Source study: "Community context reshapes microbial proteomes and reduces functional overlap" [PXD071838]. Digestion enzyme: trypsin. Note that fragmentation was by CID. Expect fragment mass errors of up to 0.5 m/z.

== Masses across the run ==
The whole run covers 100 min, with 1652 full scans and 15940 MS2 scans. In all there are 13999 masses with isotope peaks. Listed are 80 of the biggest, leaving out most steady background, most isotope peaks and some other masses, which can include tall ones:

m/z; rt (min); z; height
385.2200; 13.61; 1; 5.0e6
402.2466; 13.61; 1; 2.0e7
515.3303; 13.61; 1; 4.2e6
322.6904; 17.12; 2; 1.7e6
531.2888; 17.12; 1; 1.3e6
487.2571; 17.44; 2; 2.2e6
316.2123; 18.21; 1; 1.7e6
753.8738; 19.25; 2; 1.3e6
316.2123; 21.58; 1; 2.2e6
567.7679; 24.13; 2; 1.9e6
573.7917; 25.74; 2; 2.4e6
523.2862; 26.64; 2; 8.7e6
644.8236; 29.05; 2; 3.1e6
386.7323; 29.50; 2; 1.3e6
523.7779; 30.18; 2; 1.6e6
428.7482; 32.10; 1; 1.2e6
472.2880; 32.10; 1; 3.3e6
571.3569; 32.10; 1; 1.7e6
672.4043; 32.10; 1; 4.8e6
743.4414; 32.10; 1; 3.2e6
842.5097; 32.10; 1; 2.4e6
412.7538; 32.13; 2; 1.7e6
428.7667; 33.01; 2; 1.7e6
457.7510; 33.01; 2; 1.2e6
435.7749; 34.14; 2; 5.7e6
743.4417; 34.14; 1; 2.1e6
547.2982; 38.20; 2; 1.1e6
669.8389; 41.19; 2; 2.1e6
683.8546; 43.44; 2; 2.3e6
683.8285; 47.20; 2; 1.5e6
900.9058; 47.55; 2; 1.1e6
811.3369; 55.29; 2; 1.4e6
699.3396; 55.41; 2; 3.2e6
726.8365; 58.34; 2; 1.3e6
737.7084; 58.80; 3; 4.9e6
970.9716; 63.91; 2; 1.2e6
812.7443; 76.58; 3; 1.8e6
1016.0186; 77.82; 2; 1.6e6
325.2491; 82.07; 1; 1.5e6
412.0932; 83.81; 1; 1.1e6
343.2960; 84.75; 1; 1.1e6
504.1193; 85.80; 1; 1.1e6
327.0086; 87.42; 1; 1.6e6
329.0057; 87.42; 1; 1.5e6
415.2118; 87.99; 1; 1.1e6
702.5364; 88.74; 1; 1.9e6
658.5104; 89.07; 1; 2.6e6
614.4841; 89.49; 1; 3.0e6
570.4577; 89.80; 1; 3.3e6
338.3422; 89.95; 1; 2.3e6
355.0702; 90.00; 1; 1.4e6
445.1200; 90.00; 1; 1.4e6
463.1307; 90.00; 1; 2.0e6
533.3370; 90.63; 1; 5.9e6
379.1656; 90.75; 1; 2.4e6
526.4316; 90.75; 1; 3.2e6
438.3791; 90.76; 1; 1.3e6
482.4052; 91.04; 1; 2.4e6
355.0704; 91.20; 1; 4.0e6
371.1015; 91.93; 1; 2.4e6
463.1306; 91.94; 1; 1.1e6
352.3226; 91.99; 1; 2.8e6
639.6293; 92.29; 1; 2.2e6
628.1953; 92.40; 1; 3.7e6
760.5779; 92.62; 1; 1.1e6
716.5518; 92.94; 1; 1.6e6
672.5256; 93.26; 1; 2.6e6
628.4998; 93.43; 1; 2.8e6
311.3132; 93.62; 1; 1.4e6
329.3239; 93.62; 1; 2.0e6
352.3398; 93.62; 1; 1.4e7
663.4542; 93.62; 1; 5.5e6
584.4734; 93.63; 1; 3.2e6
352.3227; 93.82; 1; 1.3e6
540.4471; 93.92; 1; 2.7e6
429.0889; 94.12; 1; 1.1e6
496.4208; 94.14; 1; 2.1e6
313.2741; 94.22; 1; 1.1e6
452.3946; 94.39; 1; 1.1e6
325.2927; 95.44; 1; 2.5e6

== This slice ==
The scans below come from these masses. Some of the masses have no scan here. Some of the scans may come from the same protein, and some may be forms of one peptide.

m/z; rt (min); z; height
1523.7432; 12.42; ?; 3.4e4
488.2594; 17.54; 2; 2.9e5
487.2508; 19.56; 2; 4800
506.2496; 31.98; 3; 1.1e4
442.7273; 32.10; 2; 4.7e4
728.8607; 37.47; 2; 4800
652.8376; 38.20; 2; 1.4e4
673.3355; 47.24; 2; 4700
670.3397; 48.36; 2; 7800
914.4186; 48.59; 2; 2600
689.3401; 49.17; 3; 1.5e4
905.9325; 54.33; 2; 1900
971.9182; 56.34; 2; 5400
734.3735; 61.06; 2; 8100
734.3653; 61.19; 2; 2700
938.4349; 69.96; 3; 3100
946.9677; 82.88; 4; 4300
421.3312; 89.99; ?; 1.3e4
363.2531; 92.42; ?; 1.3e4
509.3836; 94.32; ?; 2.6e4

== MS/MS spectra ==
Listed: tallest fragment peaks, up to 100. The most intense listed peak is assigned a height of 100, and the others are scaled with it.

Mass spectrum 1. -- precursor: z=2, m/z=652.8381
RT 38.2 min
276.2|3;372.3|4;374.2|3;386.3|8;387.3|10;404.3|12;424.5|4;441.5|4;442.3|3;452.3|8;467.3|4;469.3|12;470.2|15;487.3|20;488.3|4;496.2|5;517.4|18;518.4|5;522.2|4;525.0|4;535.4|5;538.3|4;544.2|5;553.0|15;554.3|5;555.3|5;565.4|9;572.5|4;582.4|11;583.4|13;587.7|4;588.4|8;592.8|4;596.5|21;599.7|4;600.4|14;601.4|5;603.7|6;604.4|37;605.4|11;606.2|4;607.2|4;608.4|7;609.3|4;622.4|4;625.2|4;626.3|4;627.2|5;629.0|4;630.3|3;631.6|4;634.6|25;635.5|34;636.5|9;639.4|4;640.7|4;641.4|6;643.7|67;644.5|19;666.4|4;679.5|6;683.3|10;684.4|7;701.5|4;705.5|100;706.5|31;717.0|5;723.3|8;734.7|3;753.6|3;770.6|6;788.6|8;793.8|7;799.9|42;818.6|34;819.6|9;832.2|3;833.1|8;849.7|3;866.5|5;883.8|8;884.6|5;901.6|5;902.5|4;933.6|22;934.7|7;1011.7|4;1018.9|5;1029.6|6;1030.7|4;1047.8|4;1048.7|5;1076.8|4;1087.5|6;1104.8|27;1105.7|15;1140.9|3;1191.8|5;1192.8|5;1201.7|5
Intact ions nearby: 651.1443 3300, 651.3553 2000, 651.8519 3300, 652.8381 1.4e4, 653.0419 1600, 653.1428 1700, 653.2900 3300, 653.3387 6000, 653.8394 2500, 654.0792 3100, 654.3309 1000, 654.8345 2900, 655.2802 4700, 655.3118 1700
Ions assigned:
705.5 → y6
643.7 → p-H2O²⁺
604.4 → y5
818.6 → y7
706.5 → y6 iso1
1104.8 → y10
933.6 → y8
596.5 → y11²⁺
487.3 → b5
517.4 → y4
470.2 → b5-NH3
1105.7 → y10 iso1
553.0 → y10²⁺
600.4 → b6
583.4 → b6-NH3
404.3 → y3
469.3 → b5-H2O
605.4 → y5 iso1
582.4 → b6-H2O
387.3 → y3-NH3
683.3 → b7-H2O
819.6 → y7 iso1
386.3 → y3-H2O
934.7 → y8 iso1
901.6 → b9
1191.8 → y11
601.4 → b6 iso1
518.4 → y4 iso1
701.5 → b7
488.3 → b5 iso1
902.5 → b9 iso1
372.3 → b4
276.2 → y2
Peptide candidates:
#1 LSGNDITSIQEK, firm, 99%
From: Uncharacterized protein (SAMN02745229_03759, A0A1M6EN11, Butyrivibrio fibrisolvens)

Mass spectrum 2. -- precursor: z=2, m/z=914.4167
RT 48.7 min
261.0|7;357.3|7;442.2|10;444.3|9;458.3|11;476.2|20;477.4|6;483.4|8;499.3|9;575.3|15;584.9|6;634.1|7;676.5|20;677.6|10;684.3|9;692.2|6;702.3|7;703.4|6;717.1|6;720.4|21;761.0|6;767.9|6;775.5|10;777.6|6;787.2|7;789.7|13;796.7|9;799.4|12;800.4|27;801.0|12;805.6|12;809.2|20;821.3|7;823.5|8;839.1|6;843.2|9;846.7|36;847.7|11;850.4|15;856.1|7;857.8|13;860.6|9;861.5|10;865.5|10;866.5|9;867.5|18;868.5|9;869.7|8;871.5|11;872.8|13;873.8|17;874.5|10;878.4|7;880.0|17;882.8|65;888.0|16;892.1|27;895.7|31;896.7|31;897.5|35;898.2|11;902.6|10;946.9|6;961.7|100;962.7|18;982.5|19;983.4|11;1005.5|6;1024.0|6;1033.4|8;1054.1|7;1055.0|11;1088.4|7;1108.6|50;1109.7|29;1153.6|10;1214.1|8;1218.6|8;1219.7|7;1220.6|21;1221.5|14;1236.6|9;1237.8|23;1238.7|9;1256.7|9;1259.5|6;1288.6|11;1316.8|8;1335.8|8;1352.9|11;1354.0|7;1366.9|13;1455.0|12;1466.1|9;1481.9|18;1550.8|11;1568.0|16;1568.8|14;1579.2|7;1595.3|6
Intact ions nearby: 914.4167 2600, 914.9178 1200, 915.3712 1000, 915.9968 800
Ions assigned:
961.7 → y9
1108.6 → y10
846.7 → y8
1109.7 → y10 iso1
1237.8 → y11
720.4 → b6
476.2 → y4
676.5 → y6
982.5 → b8
1481.9 → b13
962.7 → y9 iso1
867.5 → b7
1568.0 → y14
575.3 → y5
850.4 → b7-NH3
1568.8 → y14 iso1
789.7 → y7
1366.9 → y12
847.7 → y8 iso1
458.3 → y4-H2O
983.4 → b8 iso1
1550.8 → y14-NH3
1352.9 → b12
677.6 → y6 iso1
444.3 → b4-H2O
1238.7 → y11 iso1
868.5 → b7 iso1
1236.6 → b11-NH3
1335.8 → b12-NH3
1354.0 → b12 iso1
357.3 → b3-H2O
702.3 → b6-H2O
477.4 → y4 iso1
Peptide candidates:
#1 LM[+15.9949]NSEEFN[+0.9840]GLTVEEAK, firm, 99%
From: Leucine--tRNA ligase (leuS, A0A1M6BID4, Butyrivibrio fibrisolvens)

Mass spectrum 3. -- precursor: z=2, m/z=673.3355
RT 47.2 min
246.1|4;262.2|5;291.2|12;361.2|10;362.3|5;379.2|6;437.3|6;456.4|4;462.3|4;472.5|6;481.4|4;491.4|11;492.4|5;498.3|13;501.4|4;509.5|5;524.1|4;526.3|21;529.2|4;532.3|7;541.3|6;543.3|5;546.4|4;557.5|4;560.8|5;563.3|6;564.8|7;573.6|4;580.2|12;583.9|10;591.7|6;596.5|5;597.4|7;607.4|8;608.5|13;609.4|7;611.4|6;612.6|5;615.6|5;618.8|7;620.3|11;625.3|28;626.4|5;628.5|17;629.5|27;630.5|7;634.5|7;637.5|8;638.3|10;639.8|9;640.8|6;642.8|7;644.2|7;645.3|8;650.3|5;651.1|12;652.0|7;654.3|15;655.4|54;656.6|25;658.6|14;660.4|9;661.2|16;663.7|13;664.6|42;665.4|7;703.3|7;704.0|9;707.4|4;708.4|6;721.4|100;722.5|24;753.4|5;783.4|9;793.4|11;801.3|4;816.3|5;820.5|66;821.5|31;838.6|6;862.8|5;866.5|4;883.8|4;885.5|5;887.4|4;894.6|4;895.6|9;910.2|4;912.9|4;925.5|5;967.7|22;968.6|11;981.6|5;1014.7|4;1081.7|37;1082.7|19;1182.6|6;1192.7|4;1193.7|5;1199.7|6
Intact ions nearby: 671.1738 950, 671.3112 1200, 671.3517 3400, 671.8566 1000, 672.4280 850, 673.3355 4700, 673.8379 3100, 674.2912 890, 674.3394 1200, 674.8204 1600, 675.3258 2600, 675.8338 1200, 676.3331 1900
Ions assigned:
721.4 → y7
820.5 → y8
664.6 → p-H2O²⁺
1081.7 → y10
821.5 → y8 iso1
625.3 → b5
722.5 → y7 iso1
967.7 → y9
526.3 → b4
1082.7 → y10 iso1
498.3 → a4
608.5 → b5-NH3
291.2 → y3
620.3 → y6
491.4 → y5
968.6 → y9 iso1
361.2 → b3-H2O or y7²⁺
607.4 → b5-H2O
597.4 → a5
708.4 → b6-H2O
1199.7 → b11
379.2 → b3
626.4 → b5 iso1
925.5 → b8-NH3
Peptide candidates:
#1 YTNFVTESIGSK, firm, 99%
From: Uncharacterized protein (SAMN02745229_03759, A0A1M6EN11, Butyrivibrio fibrisolvens)

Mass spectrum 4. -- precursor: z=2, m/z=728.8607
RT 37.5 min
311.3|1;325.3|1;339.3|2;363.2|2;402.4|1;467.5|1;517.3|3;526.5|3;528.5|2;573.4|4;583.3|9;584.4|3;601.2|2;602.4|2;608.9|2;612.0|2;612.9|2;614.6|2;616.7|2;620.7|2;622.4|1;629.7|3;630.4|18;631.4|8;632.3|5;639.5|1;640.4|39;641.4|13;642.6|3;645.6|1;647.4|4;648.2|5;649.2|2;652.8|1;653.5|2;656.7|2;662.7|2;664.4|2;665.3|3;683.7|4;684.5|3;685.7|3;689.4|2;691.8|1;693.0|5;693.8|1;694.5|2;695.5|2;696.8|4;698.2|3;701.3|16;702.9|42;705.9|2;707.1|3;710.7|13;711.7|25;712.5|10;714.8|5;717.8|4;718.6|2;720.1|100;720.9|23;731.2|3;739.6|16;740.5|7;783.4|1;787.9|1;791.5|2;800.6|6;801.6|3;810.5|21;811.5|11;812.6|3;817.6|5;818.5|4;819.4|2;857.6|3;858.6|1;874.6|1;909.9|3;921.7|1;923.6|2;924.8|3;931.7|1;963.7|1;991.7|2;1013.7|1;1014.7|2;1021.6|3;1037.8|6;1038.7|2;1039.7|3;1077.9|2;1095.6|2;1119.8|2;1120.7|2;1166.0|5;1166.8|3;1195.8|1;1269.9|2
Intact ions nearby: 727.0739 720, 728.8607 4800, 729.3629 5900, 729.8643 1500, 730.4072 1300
Ions assigned:
720.1 → p-H2O²⁺
640.4 → y6
810.5 → y8
630.4 → b5-NH3
701.3 → b6-NH3
739.6 → y7
641.4 → y6 iso1
811.5 → y8 iso1
583.3 → y5
631.4 → b5-NH3 iso1
740.5 → y7 iso1
800.6 → b7-NH3
1037.8 → y10
817.6 → b7
647.4 → b5
857.6 → b8-NH3
801.6 → b7-NH3 iso1
517.3 → b4-NH3
526.5 → y4
584.4 → y5 iso1
1038.7 → y10 iso1
858.6 → b8-NH3 iso1
Peptide candidates:
#1 QYQNLAVGGYTSR, firm, 99%
From: Uncharacterized protein (SAMN02745229_03759, A0A1M6EN11, Butyrivibrio fibrisolvens)

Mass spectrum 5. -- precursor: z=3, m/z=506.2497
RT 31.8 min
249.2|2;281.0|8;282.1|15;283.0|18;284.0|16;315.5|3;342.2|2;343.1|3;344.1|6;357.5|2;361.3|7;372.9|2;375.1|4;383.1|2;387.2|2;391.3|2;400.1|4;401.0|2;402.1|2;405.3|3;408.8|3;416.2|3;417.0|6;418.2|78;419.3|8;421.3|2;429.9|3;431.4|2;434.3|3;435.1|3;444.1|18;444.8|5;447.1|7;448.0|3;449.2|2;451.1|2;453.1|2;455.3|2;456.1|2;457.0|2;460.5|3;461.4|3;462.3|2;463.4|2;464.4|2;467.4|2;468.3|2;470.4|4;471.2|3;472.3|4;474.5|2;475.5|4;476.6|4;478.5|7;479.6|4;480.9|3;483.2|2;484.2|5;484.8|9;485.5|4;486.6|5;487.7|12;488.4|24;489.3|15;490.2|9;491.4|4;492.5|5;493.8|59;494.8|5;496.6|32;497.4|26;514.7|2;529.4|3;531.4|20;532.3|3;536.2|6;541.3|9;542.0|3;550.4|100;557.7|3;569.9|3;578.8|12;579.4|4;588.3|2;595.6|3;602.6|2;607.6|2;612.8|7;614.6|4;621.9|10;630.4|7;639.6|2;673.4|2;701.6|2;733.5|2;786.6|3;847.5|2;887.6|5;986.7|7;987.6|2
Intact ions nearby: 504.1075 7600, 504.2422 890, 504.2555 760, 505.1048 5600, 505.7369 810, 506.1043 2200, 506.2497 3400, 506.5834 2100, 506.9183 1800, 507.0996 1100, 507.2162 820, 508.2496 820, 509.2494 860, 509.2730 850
Ions assigned:
550.4 → b11²⁺
418.2 → y4
493.8 → b10²⁺
488.4 → b4
531.4 → y5
444.1 → b9²⁺
578.8 → b12²⁺
484.8 → b10-H2O²⁺
541.3 → b5-H2O or b11-H2O²⁺
419.3 → y4 iso1
361.3 → y3
630.4 → y6
887.6 → b9
532.3 → y5 iso1
701.6 → y7
Peptide candidates:
#1 SREDAGEAAVLGADR, firm, 99%
From: LPXTG-motif cell wall anchor domain-containing protein (SAMN02745229_03947, A0A1M6FNZ2, Butyrivibrio fibrisolvens)

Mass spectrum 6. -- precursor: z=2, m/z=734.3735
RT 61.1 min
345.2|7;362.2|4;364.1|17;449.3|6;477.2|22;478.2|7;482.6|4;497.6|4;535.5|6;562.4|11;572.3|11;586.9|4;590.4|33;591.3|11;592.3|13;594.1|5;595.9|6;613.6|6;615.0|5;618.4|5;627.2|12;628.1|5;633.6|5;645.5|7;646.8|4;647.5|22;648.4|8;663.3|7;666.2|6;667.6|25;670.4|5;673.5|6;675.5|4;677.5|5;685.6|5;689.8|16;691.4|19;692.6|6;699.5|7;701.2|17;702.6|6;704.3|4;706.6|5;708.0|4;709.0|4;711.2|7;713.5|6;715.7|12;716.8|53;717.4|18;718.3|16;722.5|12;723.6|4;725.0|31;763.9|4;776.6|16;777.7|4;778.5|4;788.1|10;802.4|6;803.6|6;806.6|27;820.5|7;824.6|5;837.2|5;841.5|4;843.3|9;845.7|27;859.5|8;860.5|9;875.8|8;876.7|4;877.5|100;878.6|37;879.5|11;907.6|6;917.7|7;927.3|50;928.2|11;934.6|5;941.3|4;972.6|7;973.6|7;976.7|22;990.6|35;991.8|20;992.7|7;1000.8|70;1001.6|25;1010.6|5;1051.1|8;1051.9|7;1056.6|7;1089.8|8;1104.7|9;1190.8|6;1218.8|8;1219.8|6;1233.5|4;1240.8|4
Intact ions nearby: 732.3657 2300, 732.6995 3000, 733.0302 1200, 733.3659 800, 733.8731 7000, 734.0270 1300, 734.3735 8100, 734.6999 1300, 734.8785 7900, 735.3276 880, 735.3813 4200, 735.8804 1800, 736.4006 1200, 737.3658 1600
Ions assigned:
877.5 → y8
878.6 → y8 iso1
990.6 → y9
590.4 → y5 or b5
725.0 → p-H2O²⁺
477.2 → y4 or b4
647.5 → y6
991.8 → y9 iso1
691.4 → b6
364.1 → b3
776.6 → y7
572.3 → b5-H2O or y5-H2O
562.4 → a5
1104.7 → b10
860.5 → y8-NH3
859.5 → b8-H2O or y8-H2O
648.4 → y6 iso1
1218.8 → y11
345.2 → y3-H2O
820.5 → b7
1219.8 → y11 iso1
449.3 → a4
777.7 → y7 iso1
Peptide candidates:
#1 FTDLITEGLNESK picked at isotope +1, firm, 98%
From: Uncharacterized protein (SAMN02745229_03759, A0A1M6EN11, Butyrivibrio fibrisolvens)

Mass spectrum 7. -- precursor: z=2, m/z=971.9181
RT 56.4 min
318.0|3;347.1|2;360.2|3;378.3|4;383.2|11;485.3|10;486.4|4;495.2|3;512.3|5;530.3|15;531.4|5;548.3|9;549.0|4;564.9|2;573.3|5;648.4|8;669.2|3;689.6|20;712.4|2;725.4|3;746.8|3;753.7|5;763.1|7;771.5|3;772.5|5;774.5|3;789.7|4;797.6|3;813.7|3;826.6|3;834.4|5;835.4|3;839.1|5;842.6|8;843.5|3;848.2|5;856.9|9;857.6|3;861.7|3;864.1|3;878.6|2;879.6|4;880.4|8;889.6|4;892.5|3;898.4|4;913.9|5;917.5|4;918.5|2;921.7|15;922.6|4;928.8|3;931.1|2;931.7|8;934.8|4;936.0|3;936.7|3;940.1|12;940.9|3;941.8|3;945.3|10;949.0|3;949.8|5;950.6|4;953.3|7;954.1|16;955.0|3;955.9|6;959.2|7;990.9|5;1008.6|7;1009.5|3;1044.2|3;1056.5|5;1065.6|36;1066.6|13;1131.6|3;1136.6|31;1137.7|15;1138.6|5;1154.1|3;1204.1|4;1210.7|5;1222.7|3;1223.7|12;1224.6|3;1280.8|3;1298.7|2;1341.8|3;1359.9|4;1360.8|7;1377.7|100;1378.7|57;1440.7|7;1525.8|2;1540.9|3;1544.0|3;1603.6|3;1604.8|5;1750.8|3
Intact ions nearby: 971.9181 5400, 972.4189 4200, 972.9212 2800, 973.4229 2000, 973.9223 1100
Ions assigned:
1377.7 → y12
1378.7 → y12 iso1
1065.6 → y8
1136.6 → y9
689.6 → y12²⁺
921.7 → y6
1137.7 → y9 iso1
1066.6 → y8 iso1
1223.7 → y10
485.3 → y3
548.3 → b5-H2O
856.9 → y15²⁺
648.4 → y4
1008.6 → y7
1440.7 → b14-H2O
834.4 → y5
922.6 → y6 iso1
486.4 → y3 iso1
917.5 → b10-H2O
1009.5 → y7 iso1
1224.6 → y10 iso1
835.4 → y5 iso1
1280.8 → y11
1750.8 → b16-H2O
918.5 → b10-H2O iso1
878.6 → b9
Peptide candidates:
#1 ETSTM[+15.9949]PGSAGSSWYYFR, firm, 99%
From: Leucine--tRNA ligase (leuS, A0A1M6BID4, Butyrivibrio fibrisolvens)

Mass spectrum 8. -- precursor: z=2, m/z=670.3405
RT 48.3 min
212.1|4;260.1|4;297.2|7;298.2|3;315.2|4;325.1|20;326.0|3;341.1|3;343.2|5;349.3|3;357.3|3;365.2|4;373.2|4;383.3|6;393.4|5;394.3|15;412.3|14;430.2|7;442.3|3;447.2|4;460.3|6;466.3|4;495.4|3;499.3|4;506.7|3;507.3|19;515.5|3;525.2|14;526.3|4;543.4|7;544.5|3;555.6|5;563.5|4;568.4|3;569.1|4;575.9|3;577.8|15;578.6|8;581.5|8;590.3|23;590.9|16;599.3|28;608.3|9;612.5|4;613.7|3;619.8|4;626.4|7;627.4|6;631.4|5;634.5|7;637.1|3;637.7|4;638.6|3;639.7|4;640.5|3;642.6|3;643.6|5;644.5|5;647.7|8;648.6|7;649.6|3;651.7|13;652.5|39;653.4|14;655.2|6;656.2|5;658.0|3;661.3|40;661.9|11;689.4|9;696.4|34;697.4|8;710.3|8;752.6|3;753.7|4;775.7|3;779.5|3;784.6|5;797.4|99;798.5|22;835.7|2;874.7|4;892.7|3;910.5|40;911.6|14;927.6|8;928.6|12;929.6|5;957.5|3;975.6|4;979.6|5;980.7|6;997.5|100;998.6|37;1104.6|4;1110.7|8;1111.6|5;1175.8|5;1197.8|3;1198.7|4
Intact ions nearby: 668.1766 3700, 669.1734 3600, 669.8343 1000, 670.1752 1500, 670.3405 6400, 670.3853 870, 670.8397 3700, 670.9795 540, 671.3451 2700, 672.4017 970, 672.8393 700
Ions assigned:
997.5 → y9
797.4 → y7
661.3 → p-H2O²⁺
910.5 → y8
998.6 → y9 iso1
696.4 → y6
599.3 → y11²⁺
798.5 → y7 iso1
325.1 → b4-H2O
412.3 → b5-H2O
525.2 → b6-H2O
911.6 → y8 iso1
581.5 → y5
1110.7 → y10
697.4 → y6 iso1
430.2 → b5
543.4 → b6
626.4 → b7-H2O
1111.6 → y10 iso1
644.5 → b7
343.2 → b4
975.6 → b10
526.3 → b6-H2O iso1
212.1 → b3-H2O
365.2 → y3
315.2 → a4
466.3 → y4
1104.6 → b11-H2O
957.5 → b10-H2O
544.5 → b6 iso1
779.5 → y7-H2O
Peptide candidates:
#1 AASISITDDTFAK, firm, 99%
From: Uncharacterized protein (SAMN02745229_03759, A0A1M6EN11, Butyrivibrio fibrisolvens)

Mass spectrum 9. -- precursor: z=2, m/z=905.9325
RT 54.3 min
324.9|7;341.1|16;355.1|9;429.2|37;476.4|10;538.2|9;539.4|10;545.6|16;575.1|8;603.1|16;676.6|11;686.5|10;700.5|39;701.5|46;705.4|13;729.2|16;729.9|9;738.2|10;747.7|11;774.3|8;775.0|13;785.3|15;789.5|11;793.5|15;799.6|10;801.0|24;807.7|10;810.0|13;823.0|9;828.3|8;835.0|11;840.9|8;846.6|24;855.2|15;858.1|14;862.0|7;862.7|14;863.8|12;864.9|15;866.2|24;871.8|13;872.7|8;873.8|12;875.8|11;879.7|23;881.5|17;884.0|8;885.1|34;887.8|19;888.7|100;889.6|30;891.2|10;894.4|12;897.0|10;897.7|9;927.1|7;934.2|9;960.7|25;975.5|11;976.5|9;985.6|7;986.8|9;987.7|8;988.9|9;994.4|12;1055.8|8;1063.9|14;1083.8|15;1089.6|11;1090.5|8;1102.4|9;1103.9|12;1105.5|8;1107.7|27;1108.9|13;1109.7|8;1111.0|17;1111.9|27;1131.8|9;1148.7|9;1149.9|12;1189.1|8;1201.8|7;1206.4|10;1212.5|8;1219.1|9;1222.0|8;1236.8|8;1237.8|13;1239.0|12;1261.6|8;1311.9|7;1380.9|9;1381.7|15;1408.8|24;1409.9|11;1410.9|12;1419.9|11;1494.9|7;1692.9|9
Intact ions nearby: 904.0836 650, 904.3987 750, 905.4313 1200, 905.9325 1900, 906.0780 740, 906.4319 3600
Relative to scan 2, the neutral mass is about 16.97 Da lighter. The peaks in common include scan 2's y4, y6, y7 and y8.
Ions assigned:
429.2 → b4-NH3
1107.7 → y10
960.7 → y9
846.6 → y8
341.1 → b3-H2O
1089.6 → y10-H2O
789.5 → y7
676.6 → y6
897.0 → p-H2O²⁺
476.4 → y4
575.1 → b5 or y5
1090.5 → y10-H2O iso1
Peptide candidates:
#1 LMNSEEFNGLTVEEAK, good, 90%
From: Leucine--tRNA ligase (leuS, A0A1M6BID4, Butyrivibrio fibrisolvens)

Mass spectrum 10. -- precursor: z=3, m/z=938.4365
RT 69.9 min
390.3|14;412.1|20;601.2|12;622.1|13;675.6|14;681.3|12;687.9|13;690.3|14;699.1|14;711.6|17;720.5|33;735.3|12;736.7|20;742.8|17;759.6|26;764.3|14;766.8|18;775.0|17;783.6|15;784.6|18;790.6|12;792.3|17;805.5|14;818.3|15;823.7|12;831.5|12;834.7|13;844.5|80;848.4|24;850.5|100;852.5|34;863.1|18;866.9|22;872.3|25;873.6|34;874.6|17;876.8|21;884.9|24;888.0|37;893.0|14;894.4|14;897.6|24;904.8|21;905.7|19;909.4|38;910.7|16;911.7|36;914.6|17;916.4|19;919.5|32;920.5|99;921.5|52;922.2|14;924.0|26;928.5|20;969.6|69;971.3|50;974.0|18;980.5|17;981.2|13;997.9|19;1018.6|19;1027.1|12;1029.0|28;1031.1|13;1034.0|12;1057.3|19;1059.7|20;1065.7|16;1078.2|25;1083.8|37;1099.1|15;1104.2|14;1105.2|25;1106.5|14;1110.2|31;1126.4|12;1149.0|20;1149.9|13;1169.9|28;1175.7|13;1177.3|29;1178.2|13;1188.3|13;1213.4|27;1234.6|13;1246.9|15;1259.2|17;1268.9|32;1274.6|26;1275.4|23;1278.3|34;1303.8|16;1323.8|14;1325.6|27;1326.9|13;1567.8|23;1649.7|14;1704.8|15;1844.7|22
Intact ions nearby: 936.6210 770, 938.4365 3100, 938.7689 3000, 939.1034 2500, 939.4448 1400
Ions assigned:
969.6 → y9
971.3 → b17²⁺
1083.8 → y10
852.5 → y16²⁺
720.5 → b12²⁺
1177.3 → b21²⁺
759.6 → y7
1567.8 → b14
1844.7 → b16
916.4 → y17²⁺
784.6 → b14²⁺
711.6 → b12-H2O²⁺
980.5 → y18²⁺
1065.7 → y10-H2O
1303.8 → y12
1246.9 → y11
390.3 → y3
687.9 → y13²⁺
1031.1 → y19²⁺
735.3 → b6-H2O
Peptide candidates:
#1 EAEEM[+15.9949]FTQQLTDAGYNPIVQAADQK, firm, 98%
From: Putative multiple sugar transport system substrate-binding protein (SAMN02745229_01101, A0A1M5WNV7, Butyrivibrio fibrisolvens)

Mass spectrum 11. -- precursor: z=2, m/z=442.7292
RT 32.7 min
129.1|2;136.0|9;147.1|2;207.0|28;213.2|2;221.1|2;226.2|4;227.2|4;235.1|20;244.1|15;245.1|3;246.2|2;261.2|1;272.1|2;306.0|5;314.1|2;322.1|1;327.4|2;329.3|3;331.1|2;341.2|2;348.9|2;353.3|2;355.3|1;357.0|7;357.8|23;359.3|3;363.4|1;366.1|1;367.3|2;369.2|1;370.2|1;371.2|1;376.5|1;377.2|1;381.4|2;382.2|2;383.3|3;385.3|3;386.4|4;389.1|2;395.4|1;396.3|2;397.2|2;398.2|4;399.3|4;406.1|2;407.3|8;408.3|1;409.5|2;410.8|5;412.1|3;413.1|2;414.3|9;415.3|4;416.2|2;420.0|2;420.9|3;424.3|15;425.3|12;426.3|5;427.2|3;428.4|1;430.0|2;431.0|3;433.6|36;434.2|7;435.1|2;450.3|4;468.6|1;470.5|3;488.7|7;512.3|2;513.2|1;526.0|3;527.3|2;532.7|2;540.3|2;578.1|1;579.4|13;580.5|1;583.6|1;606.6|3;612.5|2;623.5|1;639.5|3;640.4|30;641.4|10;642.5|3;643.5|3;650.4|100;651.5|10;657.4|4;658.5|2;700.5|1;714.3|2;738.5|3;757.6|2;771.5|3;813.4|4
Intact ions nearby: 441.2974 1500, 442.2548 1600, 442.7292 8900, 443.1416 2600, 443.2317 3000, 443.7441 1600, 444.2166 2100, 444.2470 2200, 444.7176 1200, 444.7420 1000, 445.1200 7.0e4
Ions assigned:
650.4 → y6
433.6 → p-H2O²⁺
207.0 → a2
235.1 → b2
579.4 → y5
651.5 → y6 iso1
136.0 → imm Y
450.3 → y4
813.4 → y7
580.5 → y5 iso1
Peptide candidates:
#1 AYAEGFVK, firm, 98%
From: Leucine--tRNA ligase (leuS, A0A1M6BID4, Butyrivibrio fibrisolvens)

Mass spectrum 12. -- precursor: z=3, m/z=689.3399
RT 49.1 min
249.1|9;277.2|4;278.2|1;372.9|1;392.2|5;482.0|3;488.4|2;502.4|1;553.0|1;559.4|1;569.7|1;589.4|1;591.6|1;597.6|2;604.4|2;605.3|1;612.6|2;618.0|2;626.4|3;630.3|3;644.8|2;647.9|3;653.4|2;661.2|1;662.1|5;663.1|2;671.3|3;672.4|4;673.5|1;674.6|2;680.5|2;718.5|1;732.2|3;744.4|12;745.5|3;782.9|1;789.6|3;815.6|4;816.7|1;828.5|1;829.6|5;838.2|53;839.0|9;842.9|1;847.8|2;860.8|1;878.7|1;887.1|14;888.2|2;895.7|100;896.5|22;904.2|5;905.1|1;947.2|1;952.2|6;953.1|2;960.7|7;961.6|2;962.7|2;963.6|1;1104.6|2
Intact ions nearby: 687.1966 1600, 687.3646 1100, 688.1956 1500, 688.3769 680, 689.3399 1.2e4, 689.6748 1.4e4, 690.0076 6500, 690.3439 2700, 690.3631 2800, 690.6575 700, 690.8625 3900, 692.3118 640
Ions assigned:
895.7 → y15²⁺
838.2 → y14²⁺
744.4 → y6
249.1 → a2
960.7 → b16²⁺
392.2 → b3
662.1 → b11²⁺
904.2 → b15²⁺
277.2 → b2
745.5 → y6 iso1
732.2 → y12²⁺
630.3 → y5
482.0 → y8²⁺
626.4 → b10²⁺
789.6 → y13²⁺
1104.6 → b9
Peptide candidates:
#1 YIDPDNKEEFANQELLK, firm, 99%
From: Leucine--tRNA ligase (leuS, A0A1M6BID4, Butyrivibrio fibrisolvens)

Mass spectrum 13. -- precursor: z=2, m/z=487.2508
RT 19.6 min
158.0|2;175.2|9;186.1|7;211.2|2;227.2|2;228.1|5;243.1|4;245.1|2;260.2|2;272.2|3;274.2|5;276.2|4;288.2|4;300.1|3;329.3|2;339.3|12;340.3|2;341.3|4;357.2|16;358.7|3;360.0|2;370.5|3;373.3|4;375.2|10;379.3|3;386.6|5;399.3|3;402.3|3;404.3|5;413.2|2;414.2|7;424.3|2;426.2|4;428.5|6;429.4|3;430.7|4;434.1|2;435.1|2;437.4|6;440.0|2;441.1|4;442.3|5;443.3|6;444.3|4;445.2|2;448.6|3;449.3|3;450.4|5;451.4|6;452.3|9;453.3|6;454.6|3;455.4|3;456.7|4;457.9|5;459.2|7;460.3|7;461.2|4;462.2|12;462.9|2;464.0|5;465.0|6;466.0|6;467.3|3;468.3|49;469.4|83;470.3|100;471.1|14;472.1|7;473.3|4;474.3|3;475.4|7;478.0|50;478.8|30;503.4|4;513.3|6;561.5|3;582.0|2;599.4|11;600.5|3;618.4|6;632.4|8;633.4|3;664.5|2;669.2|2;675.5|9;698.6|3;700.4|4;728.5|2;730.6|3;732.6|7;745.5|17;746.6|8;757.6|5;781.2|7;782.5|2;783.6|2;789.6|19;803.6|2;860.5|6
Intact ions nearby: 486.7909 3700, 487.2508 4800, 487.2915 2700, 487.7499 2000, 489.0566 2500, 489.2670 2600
Ions assigned:
470.3 → y4
478.0 → p-H2O²⁺
357.2 → b4-H2O
471.1 → y4 iso1
599.4 → y5
375.2 → b4
175.2 → y1
373.3 → y3
600.5 → y5 iso1
Peptide candidates:
#1 ESGTEPVVR, firm, 99%
From: Phosphoglucosamine mutase (glmM, A0A1M6FJV8, Butyrivibrio fibrisolvens)

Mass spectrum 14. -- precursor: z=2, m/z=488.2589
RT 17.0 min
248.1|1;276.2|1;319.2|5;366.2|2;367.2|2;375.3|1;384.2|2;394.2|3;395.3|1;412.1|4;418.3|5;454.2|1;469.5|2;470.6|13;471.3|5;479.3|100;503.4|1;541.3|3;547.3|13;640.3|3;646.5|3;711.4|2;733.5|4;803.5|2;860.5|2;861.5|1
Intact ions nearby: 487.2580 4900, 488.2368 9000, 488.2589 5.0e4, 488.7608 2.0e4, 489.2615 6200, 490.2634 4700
Ions assigned:
479.3 → p-H2O²⁺
547.3 → y5
319.2 → y3
418.3 → y4
412.1 → b4-NH3
733.5 → y7
640.3 → b6-NH3
541.3 → b5-NH3
646.5 → y6
367.2 → y7²⁺
711.4 → b7-NH3
Peptide candidates:
#1 QNSVEVATK, firm, 99%
From: LPXTG-motif cell wall anchor domain-containing protein (SAMN02745229_03947, A0A1M6FNZ2, Butyrivibrio fibrisolvens)

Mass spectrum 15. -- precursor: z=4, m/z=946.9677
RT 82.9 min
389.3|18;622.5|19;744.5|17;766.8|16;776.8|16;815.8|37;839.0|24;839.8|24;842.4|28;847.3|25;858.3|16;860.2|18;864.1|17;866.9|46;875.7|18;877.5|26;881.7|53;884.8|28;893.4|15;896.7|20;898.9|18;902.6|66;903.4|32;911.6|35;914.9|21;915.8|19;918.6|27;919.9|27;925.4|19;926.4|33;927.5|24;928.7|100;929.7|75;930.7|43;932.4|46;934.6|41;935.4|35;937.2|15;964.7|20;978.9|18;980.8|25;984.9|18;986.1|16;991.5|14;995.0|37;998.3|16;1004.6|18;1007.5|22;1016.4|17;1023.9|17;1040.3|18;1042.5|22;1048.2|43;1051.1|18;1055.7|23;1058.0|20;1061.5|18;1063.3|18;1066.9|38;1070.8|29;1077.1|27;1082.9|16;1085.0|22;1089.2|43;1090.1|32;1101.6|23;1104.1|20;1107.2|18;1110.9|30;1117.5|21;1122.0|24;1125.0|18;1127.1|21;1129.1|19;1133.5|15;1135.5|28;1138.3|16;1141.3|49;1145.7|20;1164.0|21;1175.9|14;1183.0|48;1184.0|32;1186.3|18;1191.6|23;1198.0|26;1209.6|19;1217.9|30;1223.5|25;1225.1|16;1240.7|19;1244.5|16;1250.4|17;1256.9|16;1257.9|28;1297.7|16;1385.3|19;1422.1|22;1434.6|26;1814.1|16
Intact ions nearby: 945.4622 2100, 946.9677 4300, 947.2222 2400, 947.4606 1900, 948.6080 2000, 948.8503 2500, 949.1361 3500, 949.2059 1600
Ions assigned: none made
Peptide candidates: no peptide assigned

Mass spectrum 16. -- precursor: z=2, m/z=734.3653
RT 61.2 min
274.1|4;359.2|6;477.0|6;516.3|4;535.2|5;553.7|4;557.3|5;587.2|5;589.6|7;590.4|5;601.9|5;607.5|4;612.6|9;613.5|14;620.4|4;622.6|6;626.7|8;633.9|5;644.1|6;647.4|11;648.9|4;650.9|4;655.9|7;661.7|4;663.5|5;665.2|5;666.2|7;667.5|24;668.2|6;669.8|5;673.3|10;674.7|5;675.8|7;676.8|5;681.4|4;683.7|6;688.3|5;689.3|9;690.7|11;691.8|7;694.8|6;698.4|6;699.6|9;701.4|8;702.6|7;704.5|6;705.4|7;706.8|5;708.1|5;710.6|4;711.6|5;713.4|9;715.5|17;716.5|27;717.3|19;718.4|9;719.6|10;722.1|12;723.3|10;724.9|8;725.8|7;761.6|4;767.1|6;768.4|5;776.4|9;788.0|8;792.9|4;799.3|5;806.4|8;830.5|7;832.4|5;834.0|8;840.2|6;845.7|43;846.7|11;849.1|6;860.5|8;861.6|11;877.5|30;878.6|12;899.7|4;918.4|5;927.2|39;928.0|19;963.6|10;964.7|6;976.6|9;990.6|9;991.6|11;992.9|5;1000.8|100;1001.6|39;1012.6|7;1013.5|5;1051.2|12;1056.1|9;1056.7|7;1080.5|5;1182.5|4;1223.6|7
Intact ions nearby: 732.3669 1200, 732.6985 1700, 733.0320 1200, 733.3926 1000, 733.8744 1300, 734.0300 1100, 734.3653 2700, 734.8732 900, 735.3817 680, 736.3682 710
Ions assigned: none made
Peptide candidates: no peptide assigned

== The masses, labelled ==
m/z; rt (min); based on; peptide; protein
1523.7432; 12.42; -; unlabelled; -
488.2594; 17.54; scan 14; QNSVEVATK; LPXTG-motif cell wall anchor domain-containing protein (A0A1M6FNZ2)
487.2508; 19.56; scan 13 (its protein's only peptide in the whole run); ESGTEPVVR; glmM (rests on one peptide)
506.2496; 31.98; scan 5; SREDAGEAAVLGADR; LPXTG-motif cell wall anchor domain-containing protein (A0A1M6FNZ2)
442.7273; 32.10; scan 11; AYAEGFVK; leuS
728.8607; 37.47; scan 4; QYQNLAVGGYTSR; Uncharacterized protein (A0A1M6EN11)
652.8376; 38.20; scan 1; LSGNDITSIQEK; Uncharacterized protein (A0A1M6EN11)
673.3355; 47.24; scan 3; YTNFVTESIGSK; Uncharacterized protein (A0A1M6EN11)
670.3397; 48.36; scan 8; AASISITDDTFAK; Uncharacterized protein (A0A1M6EN11)
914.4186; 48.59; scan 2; LM[+15.9949]NSEEFN[+0.9840]GLTVEEAK; leuS
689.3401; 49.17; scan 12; YIDPDNKEEFANQELLK; leuS
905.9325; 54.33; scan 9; LMNSEEFNGLTVEEAK; leuS
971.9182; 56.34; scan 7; ETSTM[+15.9949]PGSAGSSWYYFR; leuS
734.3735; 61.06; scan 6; FTDLITEGLNESK picked at isotope +1; Uncharacterized protein (A0A1M6EN11)
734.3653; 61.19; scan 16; unlabelled; -
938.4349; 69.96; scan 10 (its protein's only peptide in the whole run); EAEEM[+15.9949]FTQQLTDAGYNPIVQAADQK; Putative multiple sugar transport system substrate-binding protein (A0A1M5WNV7) (rests on one peptide)
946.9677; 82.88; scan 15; unlabelled; -
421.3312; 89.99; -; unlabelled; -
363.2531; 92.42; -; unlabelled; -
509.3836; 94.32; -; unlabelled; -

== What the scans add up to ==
- Scans 1, 3, 4, 6 and 8: 5 peptides of Uncharacterized protein (SAMN02745229_03759, A0A1M6EN11, Butyrivibrio fibrisolvens). These scans cover residues 2295-2306, 2388-2412, 2858-2870 and 3019-3031 of its 3257 residues.
- Scans 2, 7, 9, 11 and 12: 4 peptides of Leucine--tRNA ligase (leuS, A0A1M6BID4, Butyrivibrio fibrisolvens). These scans cover residues 384-399, 491-524 and 696-703 of its 804 residues.
- Scans 5 and 14: 2 peptides of LPXTG-motif cell wall anchor domain-containing protein (SAMN02745229_03947, A0A1M6FNZ2, Butyrivibrio fibrisolvens). These scans cover residues 42-56 and 58-66 of its 246 residues.